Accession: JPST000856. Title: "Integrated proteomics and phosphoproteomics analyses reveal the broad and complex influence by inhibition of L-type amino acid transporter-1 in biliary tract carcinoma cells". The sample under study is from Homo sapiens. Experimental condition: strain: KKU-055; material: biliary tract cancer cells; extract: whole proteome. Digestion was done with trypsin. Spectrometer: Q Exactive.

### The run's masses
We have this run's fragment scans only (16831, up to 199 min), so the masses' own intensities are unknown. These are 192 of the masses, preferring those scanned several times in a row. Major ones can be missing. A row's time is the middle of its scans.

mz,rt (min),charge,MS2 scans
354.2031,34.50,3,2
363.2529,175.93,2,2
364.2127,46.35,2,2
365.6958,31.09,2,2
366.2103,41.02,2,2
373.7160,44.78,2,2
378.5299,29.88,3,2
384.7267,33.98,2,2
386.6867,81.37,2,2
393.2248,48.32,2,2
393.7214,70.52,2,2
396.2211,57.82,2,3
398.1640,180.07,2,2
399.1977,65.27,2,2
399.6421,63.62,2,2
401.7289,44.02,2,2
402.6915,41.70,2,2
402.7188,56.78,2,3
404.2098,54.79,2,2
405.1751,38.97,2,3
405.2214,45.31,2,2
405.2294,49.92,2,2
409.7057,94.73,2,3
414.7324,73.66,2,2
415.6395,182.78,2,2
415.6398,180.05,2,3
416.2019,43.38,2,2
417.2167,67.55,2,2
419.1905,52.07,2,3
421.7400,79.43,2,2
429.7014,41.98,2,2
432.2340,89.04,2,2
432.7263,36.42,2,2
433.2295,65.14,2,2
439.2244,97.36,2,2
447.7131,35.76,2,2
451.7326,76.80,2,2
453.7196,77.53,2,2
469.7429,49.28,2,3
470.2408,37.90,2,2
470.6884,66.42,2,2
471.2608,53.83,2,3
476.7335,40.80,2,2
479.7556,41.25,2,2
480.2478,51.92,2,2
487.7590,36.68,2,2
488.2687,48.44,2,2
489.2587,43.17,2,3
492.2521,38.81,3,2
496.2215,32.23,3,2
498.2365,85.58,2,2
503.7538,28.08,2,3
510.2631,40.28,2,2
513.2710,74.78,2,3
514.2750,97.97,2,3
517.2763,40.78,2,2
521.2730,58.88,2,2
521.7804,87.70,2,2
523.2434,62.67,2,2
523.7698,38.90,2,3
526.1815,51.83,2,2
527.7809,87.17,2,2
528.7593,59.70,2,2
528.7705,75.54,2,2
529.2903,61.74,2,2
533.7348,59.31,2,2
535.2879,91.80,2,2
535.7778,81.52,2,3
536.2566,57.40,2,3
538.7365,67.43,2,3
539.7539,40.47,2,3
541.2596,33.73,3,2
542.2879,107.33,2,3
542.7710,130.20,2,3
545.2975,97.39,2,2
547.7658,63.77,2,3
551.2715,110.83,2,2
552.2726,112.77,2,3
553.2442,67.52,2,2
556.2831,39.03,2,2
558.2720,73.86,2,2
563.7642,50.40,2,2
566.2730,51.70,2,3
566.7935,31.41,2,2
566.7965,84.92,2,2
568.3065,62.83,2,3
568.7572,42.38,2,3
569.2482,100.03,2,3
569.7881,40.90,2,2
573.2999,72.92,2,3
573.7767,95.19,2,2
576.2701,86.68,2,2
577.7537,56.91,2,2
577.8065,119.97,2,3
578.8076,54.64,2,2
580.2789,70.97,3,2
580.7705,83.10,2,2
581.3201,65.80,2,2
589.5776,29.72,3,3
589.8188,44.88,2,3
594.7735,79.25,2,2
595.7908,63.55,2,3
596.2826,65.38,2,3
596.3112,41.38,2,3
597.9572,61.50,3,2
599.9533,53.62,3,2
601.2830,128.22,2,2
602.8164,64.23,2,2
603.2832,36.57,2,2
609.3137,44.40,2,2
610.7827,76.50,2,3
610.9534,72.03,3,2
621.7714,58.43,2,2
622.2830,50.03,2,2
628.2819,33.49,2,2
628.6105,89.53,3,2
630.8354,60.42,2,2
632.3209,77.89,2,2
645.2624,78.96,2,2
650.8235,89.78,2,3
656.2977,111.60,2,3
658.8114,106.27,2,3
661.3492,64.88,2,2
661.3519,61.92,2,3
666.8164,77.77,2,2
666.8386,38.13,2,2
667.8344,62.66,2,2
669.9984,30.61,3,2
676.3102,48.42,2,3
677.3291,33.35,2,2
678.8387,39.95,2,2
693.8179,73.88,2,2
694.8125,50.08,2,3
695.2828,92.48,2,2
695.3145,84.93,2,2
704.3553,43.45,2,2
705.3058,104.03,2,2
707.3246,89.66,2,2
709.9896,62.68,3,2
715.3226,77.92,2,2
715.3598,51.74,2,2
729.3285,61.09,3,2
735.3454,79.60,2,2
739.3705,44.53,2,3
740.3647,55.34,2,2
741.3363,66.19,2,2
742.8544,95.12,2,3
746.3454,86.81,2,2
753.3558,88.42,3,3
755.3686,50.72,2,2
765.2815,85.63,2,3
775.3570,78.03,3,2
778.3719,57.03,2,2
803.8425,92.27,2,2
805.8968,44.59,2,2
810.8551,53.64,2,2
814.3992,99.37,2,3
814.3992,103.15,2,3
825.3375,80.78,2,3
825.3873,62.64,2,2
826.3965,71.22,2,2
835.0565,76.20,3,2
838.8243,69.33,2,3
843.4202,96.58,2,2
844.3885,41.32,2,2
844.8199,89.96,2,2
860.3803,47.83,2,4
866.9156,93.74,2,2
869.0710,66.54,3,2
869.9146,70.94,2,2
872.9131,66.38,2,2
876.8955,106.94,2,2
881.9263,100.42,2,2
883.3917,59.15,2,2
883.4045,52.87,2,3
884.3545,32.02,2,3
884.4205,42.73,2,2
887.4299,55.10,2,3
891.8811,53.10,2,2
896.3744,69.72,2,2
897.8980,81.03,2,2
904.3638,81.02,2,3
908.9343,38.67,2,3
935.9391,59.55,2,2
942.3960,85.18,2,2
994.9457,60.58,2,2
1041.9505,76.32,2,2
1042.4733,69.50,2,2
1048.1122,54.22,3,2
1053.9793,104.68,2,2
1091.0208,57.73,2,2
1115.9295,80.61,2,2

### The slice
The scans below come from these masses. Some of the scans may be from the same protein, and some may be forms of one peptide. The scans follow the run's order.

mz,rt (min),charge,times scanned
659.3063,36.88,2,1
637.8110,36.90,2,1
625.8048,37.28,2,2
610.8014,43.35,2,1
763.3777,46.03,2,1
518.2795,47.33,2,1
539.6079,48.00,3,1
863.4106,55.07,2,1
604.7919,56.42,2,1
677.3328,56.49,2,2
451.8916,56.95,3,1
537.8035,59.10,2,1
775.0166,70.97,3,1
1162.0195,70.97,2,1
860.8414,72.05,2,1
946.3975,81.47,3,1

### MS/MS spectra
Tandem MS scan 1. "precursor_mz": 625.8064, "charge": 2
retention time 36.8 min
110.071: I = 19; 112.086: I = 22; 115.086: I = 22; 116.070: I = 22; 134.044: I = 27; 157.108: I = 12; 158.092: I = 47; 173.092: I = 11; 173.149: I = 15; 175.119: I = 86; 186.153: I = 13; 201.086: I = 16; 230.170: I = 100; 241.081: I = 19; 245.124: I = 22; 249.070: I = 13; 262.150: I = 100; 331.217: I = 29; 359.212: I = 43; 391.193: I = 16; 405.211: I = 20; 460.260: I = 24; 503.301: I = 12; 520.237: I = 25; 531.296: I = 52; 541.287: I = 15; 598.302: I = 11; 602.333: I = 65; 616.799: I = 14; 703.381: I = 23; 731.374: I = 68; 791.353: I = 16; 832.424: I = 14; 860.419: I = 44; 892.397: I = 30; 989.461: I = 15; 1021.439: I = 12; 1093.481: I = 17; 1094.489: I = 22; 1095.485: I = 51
Plausible peptides: {"[+229.1629]-ETAAEEESR": 0.99}
Identified fragments: 175.119: y1, 262.150: y2, 391.193: y3, 520.237: y4, 791.353: y7, 892.397: y8, 359.212: b1, 460.260: b2, 531.296: b3, 602.333: b4, 731.374: b5, 860.419: b6, 989.461: b7, 157.108: y1-H2O, 158.092: y1-NH3, 245.124: y2-NH3, 331.217: a1, 503.301: a3, 703.381: a5, 832.424: a6, 616.799: prec-H2O 2+, 173.092: int(TA), 201.086: int(AE), 112.086: imm(R-NH3), 230.170: intact tag

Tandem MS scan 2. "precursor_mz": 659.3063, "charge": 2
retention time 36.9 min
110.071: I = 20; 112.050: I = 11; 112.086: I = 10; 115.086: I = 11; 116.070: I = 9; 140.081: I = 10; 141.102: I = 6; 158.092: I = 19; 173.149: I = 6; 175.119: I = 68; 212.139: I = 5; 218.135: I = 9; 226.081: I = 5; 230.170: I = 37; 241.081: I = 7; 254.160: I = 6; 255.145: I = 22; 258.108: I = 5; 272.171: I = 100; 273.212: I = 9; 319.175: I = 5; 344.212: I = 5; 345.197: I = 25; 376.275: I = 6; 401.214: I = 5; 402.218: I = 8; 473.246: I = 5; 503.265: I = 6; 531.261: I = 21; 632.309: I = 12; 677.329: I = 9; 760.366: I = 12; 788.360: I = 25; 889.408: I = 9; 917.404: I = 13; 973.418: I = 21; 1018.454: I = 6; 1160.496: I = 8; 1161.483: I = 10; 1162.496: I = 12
Plausible peptides: {"[+229.1629]-DGEEQEEPR": 0.90}
Identified fragments: 175.119: y1, 272.171: y2, 401.214: y3, 973.418: y8, 345.197: b1, 402.218: b2, 531.261: b3, 788.360: b5, 917.404: b6, 158.092: y1-NH3, 254.160: y2-H2O, 255.145: y2-NH3, 503.265: a3, 760.366: a5, 889.408: a6, 258.108: int(EQ), 112.086: imm(R-NH3), 230.170: intact tag

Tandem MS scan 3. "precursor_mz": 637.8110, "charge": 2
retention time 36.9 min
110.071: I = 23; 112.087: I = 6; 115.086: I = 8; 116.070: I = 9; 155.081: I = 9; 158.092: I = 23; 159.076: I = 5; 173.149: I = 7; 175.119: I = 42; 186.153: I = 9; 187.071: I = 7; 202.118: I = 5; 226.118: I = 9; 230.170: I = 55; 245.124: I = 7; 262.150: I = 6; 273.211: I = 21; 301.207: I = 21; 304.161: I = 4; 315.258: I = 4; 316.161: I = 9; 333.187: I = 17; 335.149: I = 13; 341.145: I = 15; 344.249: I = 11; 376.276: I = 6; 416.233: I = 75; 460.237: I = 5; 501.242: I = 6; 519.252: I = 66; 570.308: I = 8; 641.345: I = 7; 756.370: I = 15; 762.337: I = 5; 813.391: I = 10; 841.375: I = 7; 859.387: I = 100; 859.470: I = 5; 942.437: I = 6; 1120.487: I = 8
Plausible peptides: {"[+229.1629]-ADPGADGEASR": 0.99}
Identified fragments: 175.119: y1, 262.150: y2, 333.187: y3, 519.252: y5, 762.337: y8, 859.387: y9, 301.207: b1, 416.233: b2, 570.308: b4, 641.345: b5, 756.370: b6, 813.391: b7, 942.437: b8, 158.092: y1-NH3, 245.124: y2-NH3, 316.161: y3-NH3, 501.242: y5-H2O, 841.375: y9-H2O, 273.211: a1, 155.081: int(PG), 159.076: int(AS), 187.071: int(AD), 226.118: int(PGA), 341.145: int(DPGA), 112.087: imm(R-NH3), 230.170: intact tag

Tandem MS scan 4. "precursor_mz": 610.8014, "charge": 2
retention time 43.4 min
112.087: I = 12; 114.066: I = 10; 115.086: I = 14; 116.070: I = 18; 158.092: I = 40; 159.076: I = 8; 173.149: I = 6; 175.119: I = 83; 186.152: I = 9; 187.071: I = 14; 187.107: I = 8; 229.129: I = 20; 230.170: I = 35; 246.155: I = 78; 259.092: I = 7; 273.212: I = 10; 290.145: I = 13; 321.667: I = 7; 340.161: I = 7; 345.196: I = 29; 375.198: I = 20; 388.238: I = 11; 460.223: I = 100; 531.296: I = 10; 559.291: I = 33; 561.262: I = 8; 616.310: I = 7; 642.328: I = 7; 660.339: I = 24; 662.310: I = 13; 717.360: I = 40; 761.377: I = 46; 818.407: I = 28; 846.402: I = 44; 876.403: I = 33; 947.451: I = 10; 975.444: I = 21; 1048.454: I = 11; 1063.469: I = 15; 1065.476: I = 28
Plausible peptides: {"[+229.1629]-DDVTGEEAR": 0.99}
Identified fragments: 175.119: y1, 246.155: y2, 375.198: y3, 561.262: y5, 662.310: y6, 761.377: y7, 876.403: y8, 345.196: b1, 460.223: b2, 559.291: b3, 660.339: b4, 717.360: b5, 846.402: b6, 975.444: b7, 158.092: y1-NH3, 229.129: y2-NH3, 642.328: b4-H2O, 531.296: a3, 818.407: a6, 947.451: a7, 159.076: int(TG), 187.071: int(GE), 259.092: int(EE), 112.087: imm(R-NH3), 230.170: intact tag

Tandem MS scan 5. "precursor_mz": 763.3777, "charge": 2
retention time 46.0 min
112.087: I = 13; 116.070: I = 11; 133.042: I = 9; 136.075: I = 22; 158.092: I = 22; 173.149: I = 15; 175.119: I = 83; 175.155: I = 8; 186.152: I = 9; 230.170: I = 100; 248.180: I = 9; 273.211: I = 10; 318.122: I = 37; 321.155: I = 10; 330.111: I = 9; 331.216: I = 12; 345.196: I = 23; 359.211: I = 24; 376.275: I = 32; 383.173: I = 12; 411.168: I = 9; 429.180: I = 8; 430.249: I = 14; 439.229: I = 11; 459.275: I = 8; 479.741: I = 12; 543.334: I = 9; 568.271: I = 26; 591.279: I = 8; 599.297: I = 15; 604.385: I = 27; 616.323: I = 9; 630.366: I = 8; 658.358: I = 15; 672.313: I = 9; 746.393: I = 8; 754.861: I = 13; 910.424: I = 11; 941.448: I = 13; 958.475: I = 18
Plausible peptides: {"[+229.1629]-DRDVQDETYR": 0.99}
Identified fragments: 175.119: y1, 439.229: y3, 568.271: y4, 910.424: y7, 591.279: y9 2+, 345.196: b1, 616.323: b3, 958.475: b6, 479.741: b6 2+, 158.092: y1-NH3, 321.155: y2-NH3, 599.297: b3-NH3, 941.448: b6-NH3, 754.861: prec-NH3 2+, 112.087: imm(R-NH3), 136.075: imm(Y), 230.170: intact tag

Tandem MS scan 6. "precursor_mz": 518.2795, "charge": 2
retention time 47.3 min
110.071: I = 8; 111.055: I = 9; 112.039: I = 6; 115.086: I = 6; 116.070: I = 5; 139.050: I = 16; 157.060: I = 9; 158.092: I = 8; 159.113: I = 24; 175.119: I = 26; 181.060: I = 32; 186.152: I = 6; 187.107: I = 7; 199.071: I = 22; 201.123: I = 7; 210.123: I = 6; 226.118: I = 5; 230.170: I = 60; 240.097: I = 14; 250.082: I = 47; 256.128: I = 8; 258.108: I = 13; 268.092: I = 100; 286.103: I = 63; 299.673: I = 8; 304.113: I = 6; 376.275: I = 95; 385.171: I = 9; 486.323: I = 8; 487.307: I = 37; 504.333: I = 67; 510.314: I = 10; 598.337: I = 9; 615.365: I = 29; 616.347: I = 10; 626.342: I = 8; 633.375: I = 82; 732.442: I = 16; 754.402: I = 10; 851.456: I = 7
Plausible peptides: {"[+42.0106]-SSSVEQK[+229.1629]": 0.99}
Identified fragments: 376.275: y1, 504.333: y2, 633.375: y3, 732.442: y4, 304.113: b3, 486.323: y2-H2O, 487.307: y2-NH3, 615.365: y3-H2O, 616.347: y3-NH3, 199.071: b2-H2O, 286.103: b3-H2O, 385.171: b4-H2O, 159.113: int(SV-CO), 187.107: int(SV), 240.097: int(EQ-H2O), 258.108: int(EQ), 230.170: intact tag

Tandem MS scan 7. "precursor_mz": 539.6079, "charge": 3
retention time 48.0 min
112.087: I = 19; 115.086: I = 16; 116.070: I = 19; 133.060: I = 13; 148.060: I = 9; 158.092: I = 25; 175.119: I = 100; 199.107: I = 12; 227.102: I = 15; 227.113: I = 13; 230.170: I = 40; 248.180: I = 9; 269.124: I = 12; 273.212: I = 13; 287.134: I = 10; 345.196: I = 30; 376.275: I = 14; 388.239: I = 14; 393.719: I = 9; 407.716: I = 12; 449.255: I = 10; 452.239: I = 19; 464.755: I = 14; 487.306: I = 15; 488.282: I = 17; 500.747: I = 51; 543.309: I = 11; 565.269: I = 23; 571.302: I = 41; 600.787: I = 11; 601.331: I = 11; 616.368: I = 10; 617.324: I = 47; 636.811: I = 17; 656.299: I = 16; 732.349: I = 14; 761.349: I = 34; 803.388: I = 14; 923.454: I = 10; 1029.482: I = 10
Plausible peptides: {"[+229.1629]-N[+0.9840]SRPEAN[+0.9840]EALER": 0.99}
Identified fragments: 175.119: y1, 488.282: y4, 617.324: y5, 732.349: y6, 803.388: y7, 1029.482: y9, 636.811: y11 2+, 345.196: b1, 407.716: b5 2+, 500.747: b7 2+, 565.269: b8 2+, 600.787: b9 2+, 158.092: y1-NH3, 287.134: y2-NH3, 571.302: b3-NH3, 199.107: int(PE-CO), 227.102: int(PE), 112.087: imm(R-NH3), 230.170: intact tag

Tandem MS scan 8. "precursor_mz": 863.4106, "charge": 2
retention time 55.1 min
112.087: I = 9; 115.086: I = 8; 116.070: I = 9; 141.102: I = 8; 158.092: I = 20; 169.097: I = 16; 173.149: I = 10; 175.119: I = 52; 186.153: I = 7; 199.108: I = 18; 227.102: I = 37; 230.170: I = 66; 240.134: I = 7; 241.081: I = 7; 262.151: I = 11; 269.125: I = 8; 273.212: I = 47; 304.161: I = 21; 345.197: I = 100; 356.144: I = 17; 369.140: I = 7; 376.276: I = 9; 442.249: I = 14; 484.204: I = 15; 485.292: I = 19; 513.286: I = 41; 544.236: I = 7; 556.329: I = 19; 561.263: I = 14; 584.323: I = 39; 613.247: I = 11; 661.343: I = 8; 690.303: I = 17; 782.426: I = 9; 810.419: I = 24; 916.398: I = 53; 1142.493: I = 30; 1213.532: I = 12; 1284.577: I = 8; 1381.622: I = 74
Plausible peptides: {"[+229.1629]-DPAAPEPEEQEER": 0.99}
Identified fragments: 175.119: y1, 304.161: y2, 561.263: y4, 690.303: y5, 916.398: y7, 1142.493: y9, 1213.532: y10, 1284.577: y11, 1381.622: y12, 345.197: b1, 442.249: b2, 513.286: b3, 584.323: b4, 810.419: b6, 158.092: y1-NH3, 544.236: y4-NH3, 485.292: a3, 556.329: a4, 782.426: a6, 141.102: int(PA-CO), 169.097: int(PA), 199.108: int(PE-CO), 227.102: int(PE), 240.134: int(PAA), 356.144: int(EPE), 484.204: int(PEEQ), 613.247: int(PEEQE), 112.087: imm(R-NH3), 230.170: intact tag

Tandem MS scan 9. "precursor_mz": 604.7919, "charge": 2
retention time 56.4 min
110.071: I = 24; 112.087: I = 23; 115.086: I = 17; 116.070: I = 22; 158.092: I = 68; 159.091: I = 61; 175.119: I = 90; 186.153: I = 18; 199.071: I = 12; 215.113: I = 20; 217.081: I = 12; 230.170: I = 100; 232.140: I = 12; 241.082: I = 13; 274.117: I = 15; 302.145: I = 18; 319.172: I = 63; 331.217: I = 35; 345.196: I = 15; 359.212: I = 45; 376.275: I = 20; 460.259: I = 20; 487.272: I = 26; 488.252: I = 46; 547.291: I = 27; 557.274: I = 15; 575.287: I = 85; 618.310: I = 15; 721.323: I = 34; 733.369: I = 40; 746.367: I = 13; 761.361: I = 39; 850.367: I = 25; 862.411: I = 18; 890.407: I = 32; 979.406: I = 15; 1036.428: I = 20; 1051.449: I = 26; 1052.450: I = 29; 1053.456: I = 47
Plausible peptides: {"[+229.1629]-EESWESGR": 0.99}
Identified fragments: 175.119: y1, 232.140: y2, 319.172: y3, 721.323: y6, 850.367: y7, 359.212: b1, 488.252: b2, 575.287: b3, 761.361: b4, 890.407: b5, 158.092: y1-NH3, 215.113: y2-NH3, 302.145: y3-NH3, 557.274: b3-H2O, 331.217: a1, 460.259: a2, 547.291: a3, 733.369: a4, 862.411: a5, 199.071: int(ES-H2O), 217.081: int(ES), 274.117: int(SW), 112.087: imm(R-NH3), 159.091: imm(W), 230.170: intact tag

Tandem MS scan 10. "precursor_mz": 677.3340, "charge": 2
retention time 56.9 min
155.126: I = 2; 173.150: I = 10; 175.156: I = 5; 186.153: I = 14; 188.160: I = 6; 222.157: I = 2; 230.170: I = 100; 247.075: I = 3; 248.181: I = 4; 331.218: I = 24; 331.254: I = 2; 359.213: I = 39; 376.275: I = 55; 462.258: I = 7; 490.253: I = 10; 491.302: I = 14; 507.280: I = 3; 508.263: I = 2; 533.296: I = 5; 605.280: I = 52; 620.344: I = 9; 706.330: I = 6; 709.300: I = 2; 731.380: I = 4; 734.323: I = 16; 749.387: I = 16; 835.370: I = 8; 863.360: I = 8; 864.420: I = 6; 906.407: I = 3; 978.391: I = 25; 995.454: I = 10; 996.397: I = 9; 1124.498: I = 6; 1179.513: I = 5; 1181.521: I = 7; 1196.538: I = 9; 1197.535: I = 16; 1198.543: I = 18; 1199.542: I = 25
Plausible peptides: {"[+229.1629]-EMDEEDK[+229.1629]": 0.99}
Identified fragments: 376.275: y1, 491.302: y2, 620.344: y3, 749.387: y4, 864.420: y5, 995.454: y6, 359.213: b1, 490.253: b2, 605.280: b3, 734.323: b4, 863.360: b5, 978.391: b6, 731.380: y4-H2O, 331.218: a1, 462.258: a2, 706.330: a4, 835.370: a5, 247.075: int(MD), 230.170: intact tag

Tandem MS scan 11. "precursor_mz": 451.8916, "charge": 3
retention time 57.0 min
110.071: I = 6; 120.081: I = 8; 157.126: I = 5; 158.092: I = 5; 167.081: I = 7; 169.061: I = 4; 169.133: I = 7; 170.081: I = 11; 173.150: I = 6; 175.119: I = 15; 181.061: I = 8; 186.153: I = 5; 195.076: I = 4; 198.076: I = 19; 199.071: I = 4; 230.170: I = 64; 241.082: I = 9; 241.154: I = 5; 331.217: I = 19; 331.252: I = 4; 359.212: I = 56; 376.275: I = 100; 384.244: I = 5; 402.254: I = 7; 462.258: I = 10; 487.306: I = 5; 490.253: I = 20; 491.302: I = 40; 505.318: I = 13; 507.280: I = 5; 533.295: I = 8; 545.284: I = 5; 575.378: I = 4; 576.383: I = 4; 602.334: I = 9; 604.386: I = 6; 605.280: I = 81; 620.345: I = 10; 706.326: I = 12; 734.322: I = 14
Same neutral mass as scan 10, at another charge and at about the same time. The peaks in common include that scan's b1, b2, b3, b4, y1, y2 and y3.
Plausible peptides: {"[+229.1629]-EMDEEDK[+229.1629]": 0.98}
Identified fragments: 376.275: y1, 491.302: y2, 620.345: y3, 359.212: b1, 490.253: b2, 605.280: b3, 734.322: b4, 602.334: y3-H2O, 331.217: a1, 462.258: a2, 706.326: a4, 230.170: intact tag

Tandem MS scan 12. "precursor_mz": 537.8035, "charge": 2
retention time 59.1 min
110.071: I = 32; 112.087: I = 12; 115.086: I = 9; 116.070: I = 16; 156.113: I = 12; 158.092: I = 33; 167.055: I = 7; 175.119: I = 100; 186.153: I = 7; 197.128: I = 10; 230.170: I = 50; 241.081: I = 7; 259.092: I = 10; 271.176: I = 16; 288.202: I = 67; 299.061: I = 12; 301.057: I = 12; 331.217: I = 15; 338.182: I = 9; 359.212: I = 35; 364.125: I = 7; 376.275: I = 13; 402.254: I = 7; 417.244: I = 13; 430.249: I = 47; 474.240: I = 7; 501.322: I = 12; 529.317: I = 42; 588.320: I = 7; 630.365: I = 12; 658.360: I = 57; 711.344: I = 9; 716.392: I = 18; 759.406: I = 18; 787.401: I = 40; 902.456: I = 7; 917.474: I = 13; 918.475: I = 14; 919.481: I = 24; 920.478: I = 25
Plausible peptides: {"[+229.1629]-EAVEEIR": 0.99}
Identified fragments: 175.119: y1, 288.202: y2, 417.244: y3, 716.392: y6, 359.212: b1, 430.249: b2, 529.317: b3, 658.360: b4, 787.401: b5, 158.092: y1-NH3, 271.176: y2-NH3, 331.217: a1, 402.254: a2, 501.322: a3, 630.365: a4, 759.406: a5, 241.081: int(EE-H2O), 259.092: int(EE), 112.087: imm(R-NH3), 230.170: intact tag

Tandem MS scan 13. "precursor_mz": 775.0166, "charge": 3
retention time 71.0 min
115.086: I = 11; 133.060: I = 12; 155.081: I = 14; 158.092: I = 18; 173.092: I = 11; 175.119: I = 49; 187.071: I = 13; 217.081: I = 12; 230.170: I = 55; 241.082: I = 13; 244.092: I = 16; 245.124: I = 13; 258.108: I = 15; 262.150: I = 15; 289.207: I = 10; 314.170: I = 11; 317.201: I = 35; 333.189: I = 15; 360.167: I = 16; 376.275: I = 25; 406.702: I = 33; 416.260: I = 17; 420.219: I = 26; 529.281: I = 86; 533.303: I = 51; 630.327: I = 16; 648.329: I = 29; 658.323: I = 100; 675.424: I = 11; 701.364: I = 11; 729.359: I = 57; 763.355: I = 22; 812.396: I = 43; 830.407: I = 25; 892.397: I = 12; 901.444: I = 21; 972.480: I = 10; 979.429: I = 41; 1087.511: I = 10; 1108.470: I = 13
Plausible peptides: {"[+229.1629]-SPDEATAADQESEDDLSASR": 0.99}
Identified fragments: 175.119: y1, 262.150: y2, 333.189: y3, 420.219: y4, 533.303: y5, 648.329: y6, 763.355: y7, 892.397: y8, 979.429: y9, 1108.470: y10, 317.201: b1, 529.281: b3, 658.323: b4, 729.359: b5, 830.407: b6, 901.444: b7, 972.480: b8, 1087.511: b9, 158.092: y1-NH3, 245.124: y2-NH3, 812.396: b6-H2O, 289.207: a1, 630.327: a4, 701.364: a5, 155.081: int(AT-H2O), 173.092: int(AT), 187.071: int(AD), 217.081: int(ES), 244.092: int(DQ), 258.108: int(QE), 230.170: intact tag

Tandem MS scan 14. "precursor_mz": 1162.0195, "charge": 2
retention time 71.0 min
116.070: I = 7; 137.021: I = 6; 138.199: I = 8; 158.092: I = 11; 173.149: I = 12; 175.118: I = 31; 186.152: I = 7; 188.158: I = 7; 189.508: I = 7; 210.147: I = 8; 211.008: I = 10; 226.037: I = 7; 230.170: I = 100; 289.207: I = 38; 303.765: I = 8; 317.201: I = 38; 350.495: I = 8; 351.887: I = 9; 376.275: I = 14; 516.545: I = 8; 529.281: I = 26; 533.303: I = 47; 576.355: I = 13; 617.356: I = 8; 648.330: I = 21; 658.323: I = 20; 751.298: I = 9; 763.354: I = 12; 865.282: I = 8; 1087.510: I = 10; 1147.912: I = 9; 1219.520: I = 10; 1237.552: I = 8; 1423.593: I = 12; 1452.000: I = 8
The same neutral mass as scan 13, in a different charge state and at about the same time. Shared peaks include that scan's b1, b3, b4, b9, y1, y5, y6 and y7.
Plausible peptides: {"[+229.1629]-SPDEATAADQESEDDLSASR": 0.90}
Identified fragments: 175.118: y1, 533.303: y5, 648.330: y6, 763.354: y7, 317.201: b1, 529.281: b3, 658.323: b4, 1087.510: b9, 158.092: y1-NH3, 289.207: a1, 230.170: intact tag

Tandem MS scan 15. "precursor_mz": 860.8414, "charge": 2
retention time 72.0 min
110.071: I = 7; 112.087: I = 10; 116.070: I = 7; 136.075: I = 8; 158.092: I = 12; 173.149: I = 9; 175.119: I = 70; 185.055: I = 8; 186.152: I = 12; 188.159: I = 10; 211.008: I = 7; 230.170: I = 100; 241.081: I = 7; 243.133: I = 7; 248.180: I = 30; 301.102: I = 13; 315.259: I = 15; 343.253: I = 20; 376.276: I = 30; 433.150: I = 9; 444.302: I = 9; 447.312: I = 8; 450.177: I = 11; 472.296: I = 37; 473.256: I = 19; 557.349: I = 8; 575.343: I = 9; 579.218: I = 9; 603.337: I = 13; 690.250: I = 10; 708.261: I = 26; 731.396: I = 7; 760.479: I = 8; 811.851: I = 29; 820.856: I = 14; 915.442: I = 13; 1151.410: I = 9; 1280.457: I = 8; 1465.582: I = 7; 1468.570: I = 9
Plausible peptides: {"[+229.1629]-LEMQS[+79.9663]DEEC[+57.0215]DR": 0.99}
Identified fragments: 175.119: y1, 450.177: y3, 579.218: y4, 708.261: y5, 343.253: b1, 472.296: b2, 603.337: b3, 731.396: b4, 158.092: y1-NH3, 433.150: y3-NH3, 690.250: y5-H2O, 1151.410: y9-H3PO4, 1280.457: y10-H3PO4, 915.442: b6-H3PO4, 315.259: a1, 444.302: a2, 575.343: a3, 811.851: prec-H3PO4 2+, 112.087: imm(R-NH3), 230.170: intact tag

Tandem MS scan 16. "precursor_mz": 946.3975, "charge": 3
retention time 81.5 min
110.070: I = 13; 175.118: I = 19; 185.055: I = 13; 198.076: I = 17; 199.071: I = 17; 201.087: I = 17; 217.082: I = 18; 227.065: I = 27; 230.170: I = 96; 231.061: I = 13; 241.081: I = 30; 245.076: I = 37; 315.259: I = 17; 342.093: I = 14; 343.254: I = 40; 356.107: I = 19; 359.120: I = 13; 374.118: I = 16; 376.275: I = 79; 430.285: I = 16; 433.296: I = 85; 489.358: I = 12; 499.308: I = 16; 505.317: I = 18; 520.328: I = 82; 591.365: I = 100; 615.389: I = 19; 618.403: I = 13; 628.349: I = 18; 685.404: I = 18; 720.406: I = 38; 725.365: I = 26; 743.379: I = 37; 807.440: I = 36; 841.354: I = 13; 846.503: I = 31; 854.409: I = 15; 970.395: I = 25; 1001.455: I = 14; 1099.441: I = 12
Plausible peptides: {"[+229.1629]-LSS[+79.9663]EDEEEDEAEDDQSEASGK[+229.1629]": 0.95}
Identified fragments: 376.275: y1, 433.296: y2, 520.328: y3, 591.365: y4, 720.406: y5, 807.440: y6, 343.254: b1, 430.285: b2, 841.354: b5, 970.395: b6, 1099.441: b7, 499.308: b3-H3PO4, 628.349: b4-H3PO4, 743.379: b5-H3PO4, 1001.455: b7-H3PO4, 315.259: a1, 199.071: int(SE-H2O), 201.087: int(EA), 217.082: int(SE), 227.065: int(ED-H2O), 231.061: int(DD), 245.076: int(ED), 356.107: int(EDE-H2O), 359.120: int(DDQ), 374.118: int(EDE), 230.170: intact tag

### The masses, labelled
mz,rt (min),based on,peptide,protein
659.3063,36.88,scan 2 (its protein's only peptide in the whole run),[+229.1629]-DGEEQEEPR,DNMT3A (rests on one peptide)
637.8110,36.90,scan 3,[+229.1629]-ADPGADGEASR,POLE
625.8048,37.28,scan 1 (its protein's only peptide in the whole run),[+229.1629]-ETAAEEESR,BCDIN3D (rests on one peptide)
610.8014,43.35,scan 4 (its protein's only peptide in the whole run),[+229.1629]-DDVTGEEAR,PTK7 (rests on one peptide)
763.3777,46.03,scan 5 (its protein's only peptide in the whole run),[+229.1629]-DRDVQDETYR,PUS1 (rests on one peptide)
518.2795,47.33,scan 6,[+42.0106]-SSSVEQK[+229.1629],PHF6
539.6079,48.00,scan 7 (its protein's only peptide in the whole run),[+229.1629]-N[+0.9840]SRPEAN[+0.9840]EALER,CLIC4 (rests on one peptide)
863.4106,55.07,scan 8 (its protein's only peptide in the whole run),[+229.1629]-DPAAPEPEEQEER,UBE2E3 (rests on one peptide)
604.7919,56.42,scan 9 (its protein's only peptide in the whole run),[+229.1629]-EESWESGR,LUC7L (rests on one peptide)
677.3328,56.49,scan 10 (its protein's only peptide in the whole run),[+229.1629]-EMDEEDK[+229.1629],TMA7 (rests on one peptide)
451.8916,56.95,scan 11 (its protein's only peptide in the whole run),[+229.1629]-EMDEEDK[+229.1629],TMA7 (rests on one peptide)
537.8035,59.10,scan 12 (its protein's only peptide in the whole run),[+229.1629]-EAVEEIR,ATP9A (rests on one peptide)
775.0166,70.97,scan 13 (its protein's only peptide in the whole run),[+229.1629]-SPDEATAADQESEDDLSASR,FARP1 (rests on one peptide)
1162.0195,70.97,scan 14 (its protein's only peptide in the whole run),[+229.1629]-SPDEATAADQESEDDLSASR,FARP1 (rests on one peptide)
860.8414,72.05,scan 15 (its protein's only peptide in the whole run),[+229.1629]-LEMQS[+79.9663]DEEC[+57.0215]DR,IKZF2 (rests on one peptide)
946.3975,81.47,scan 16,[+229.1629]-LSS[+79.9663]EDEEEDEAEDDQSEASGK[+229.1629],NGDN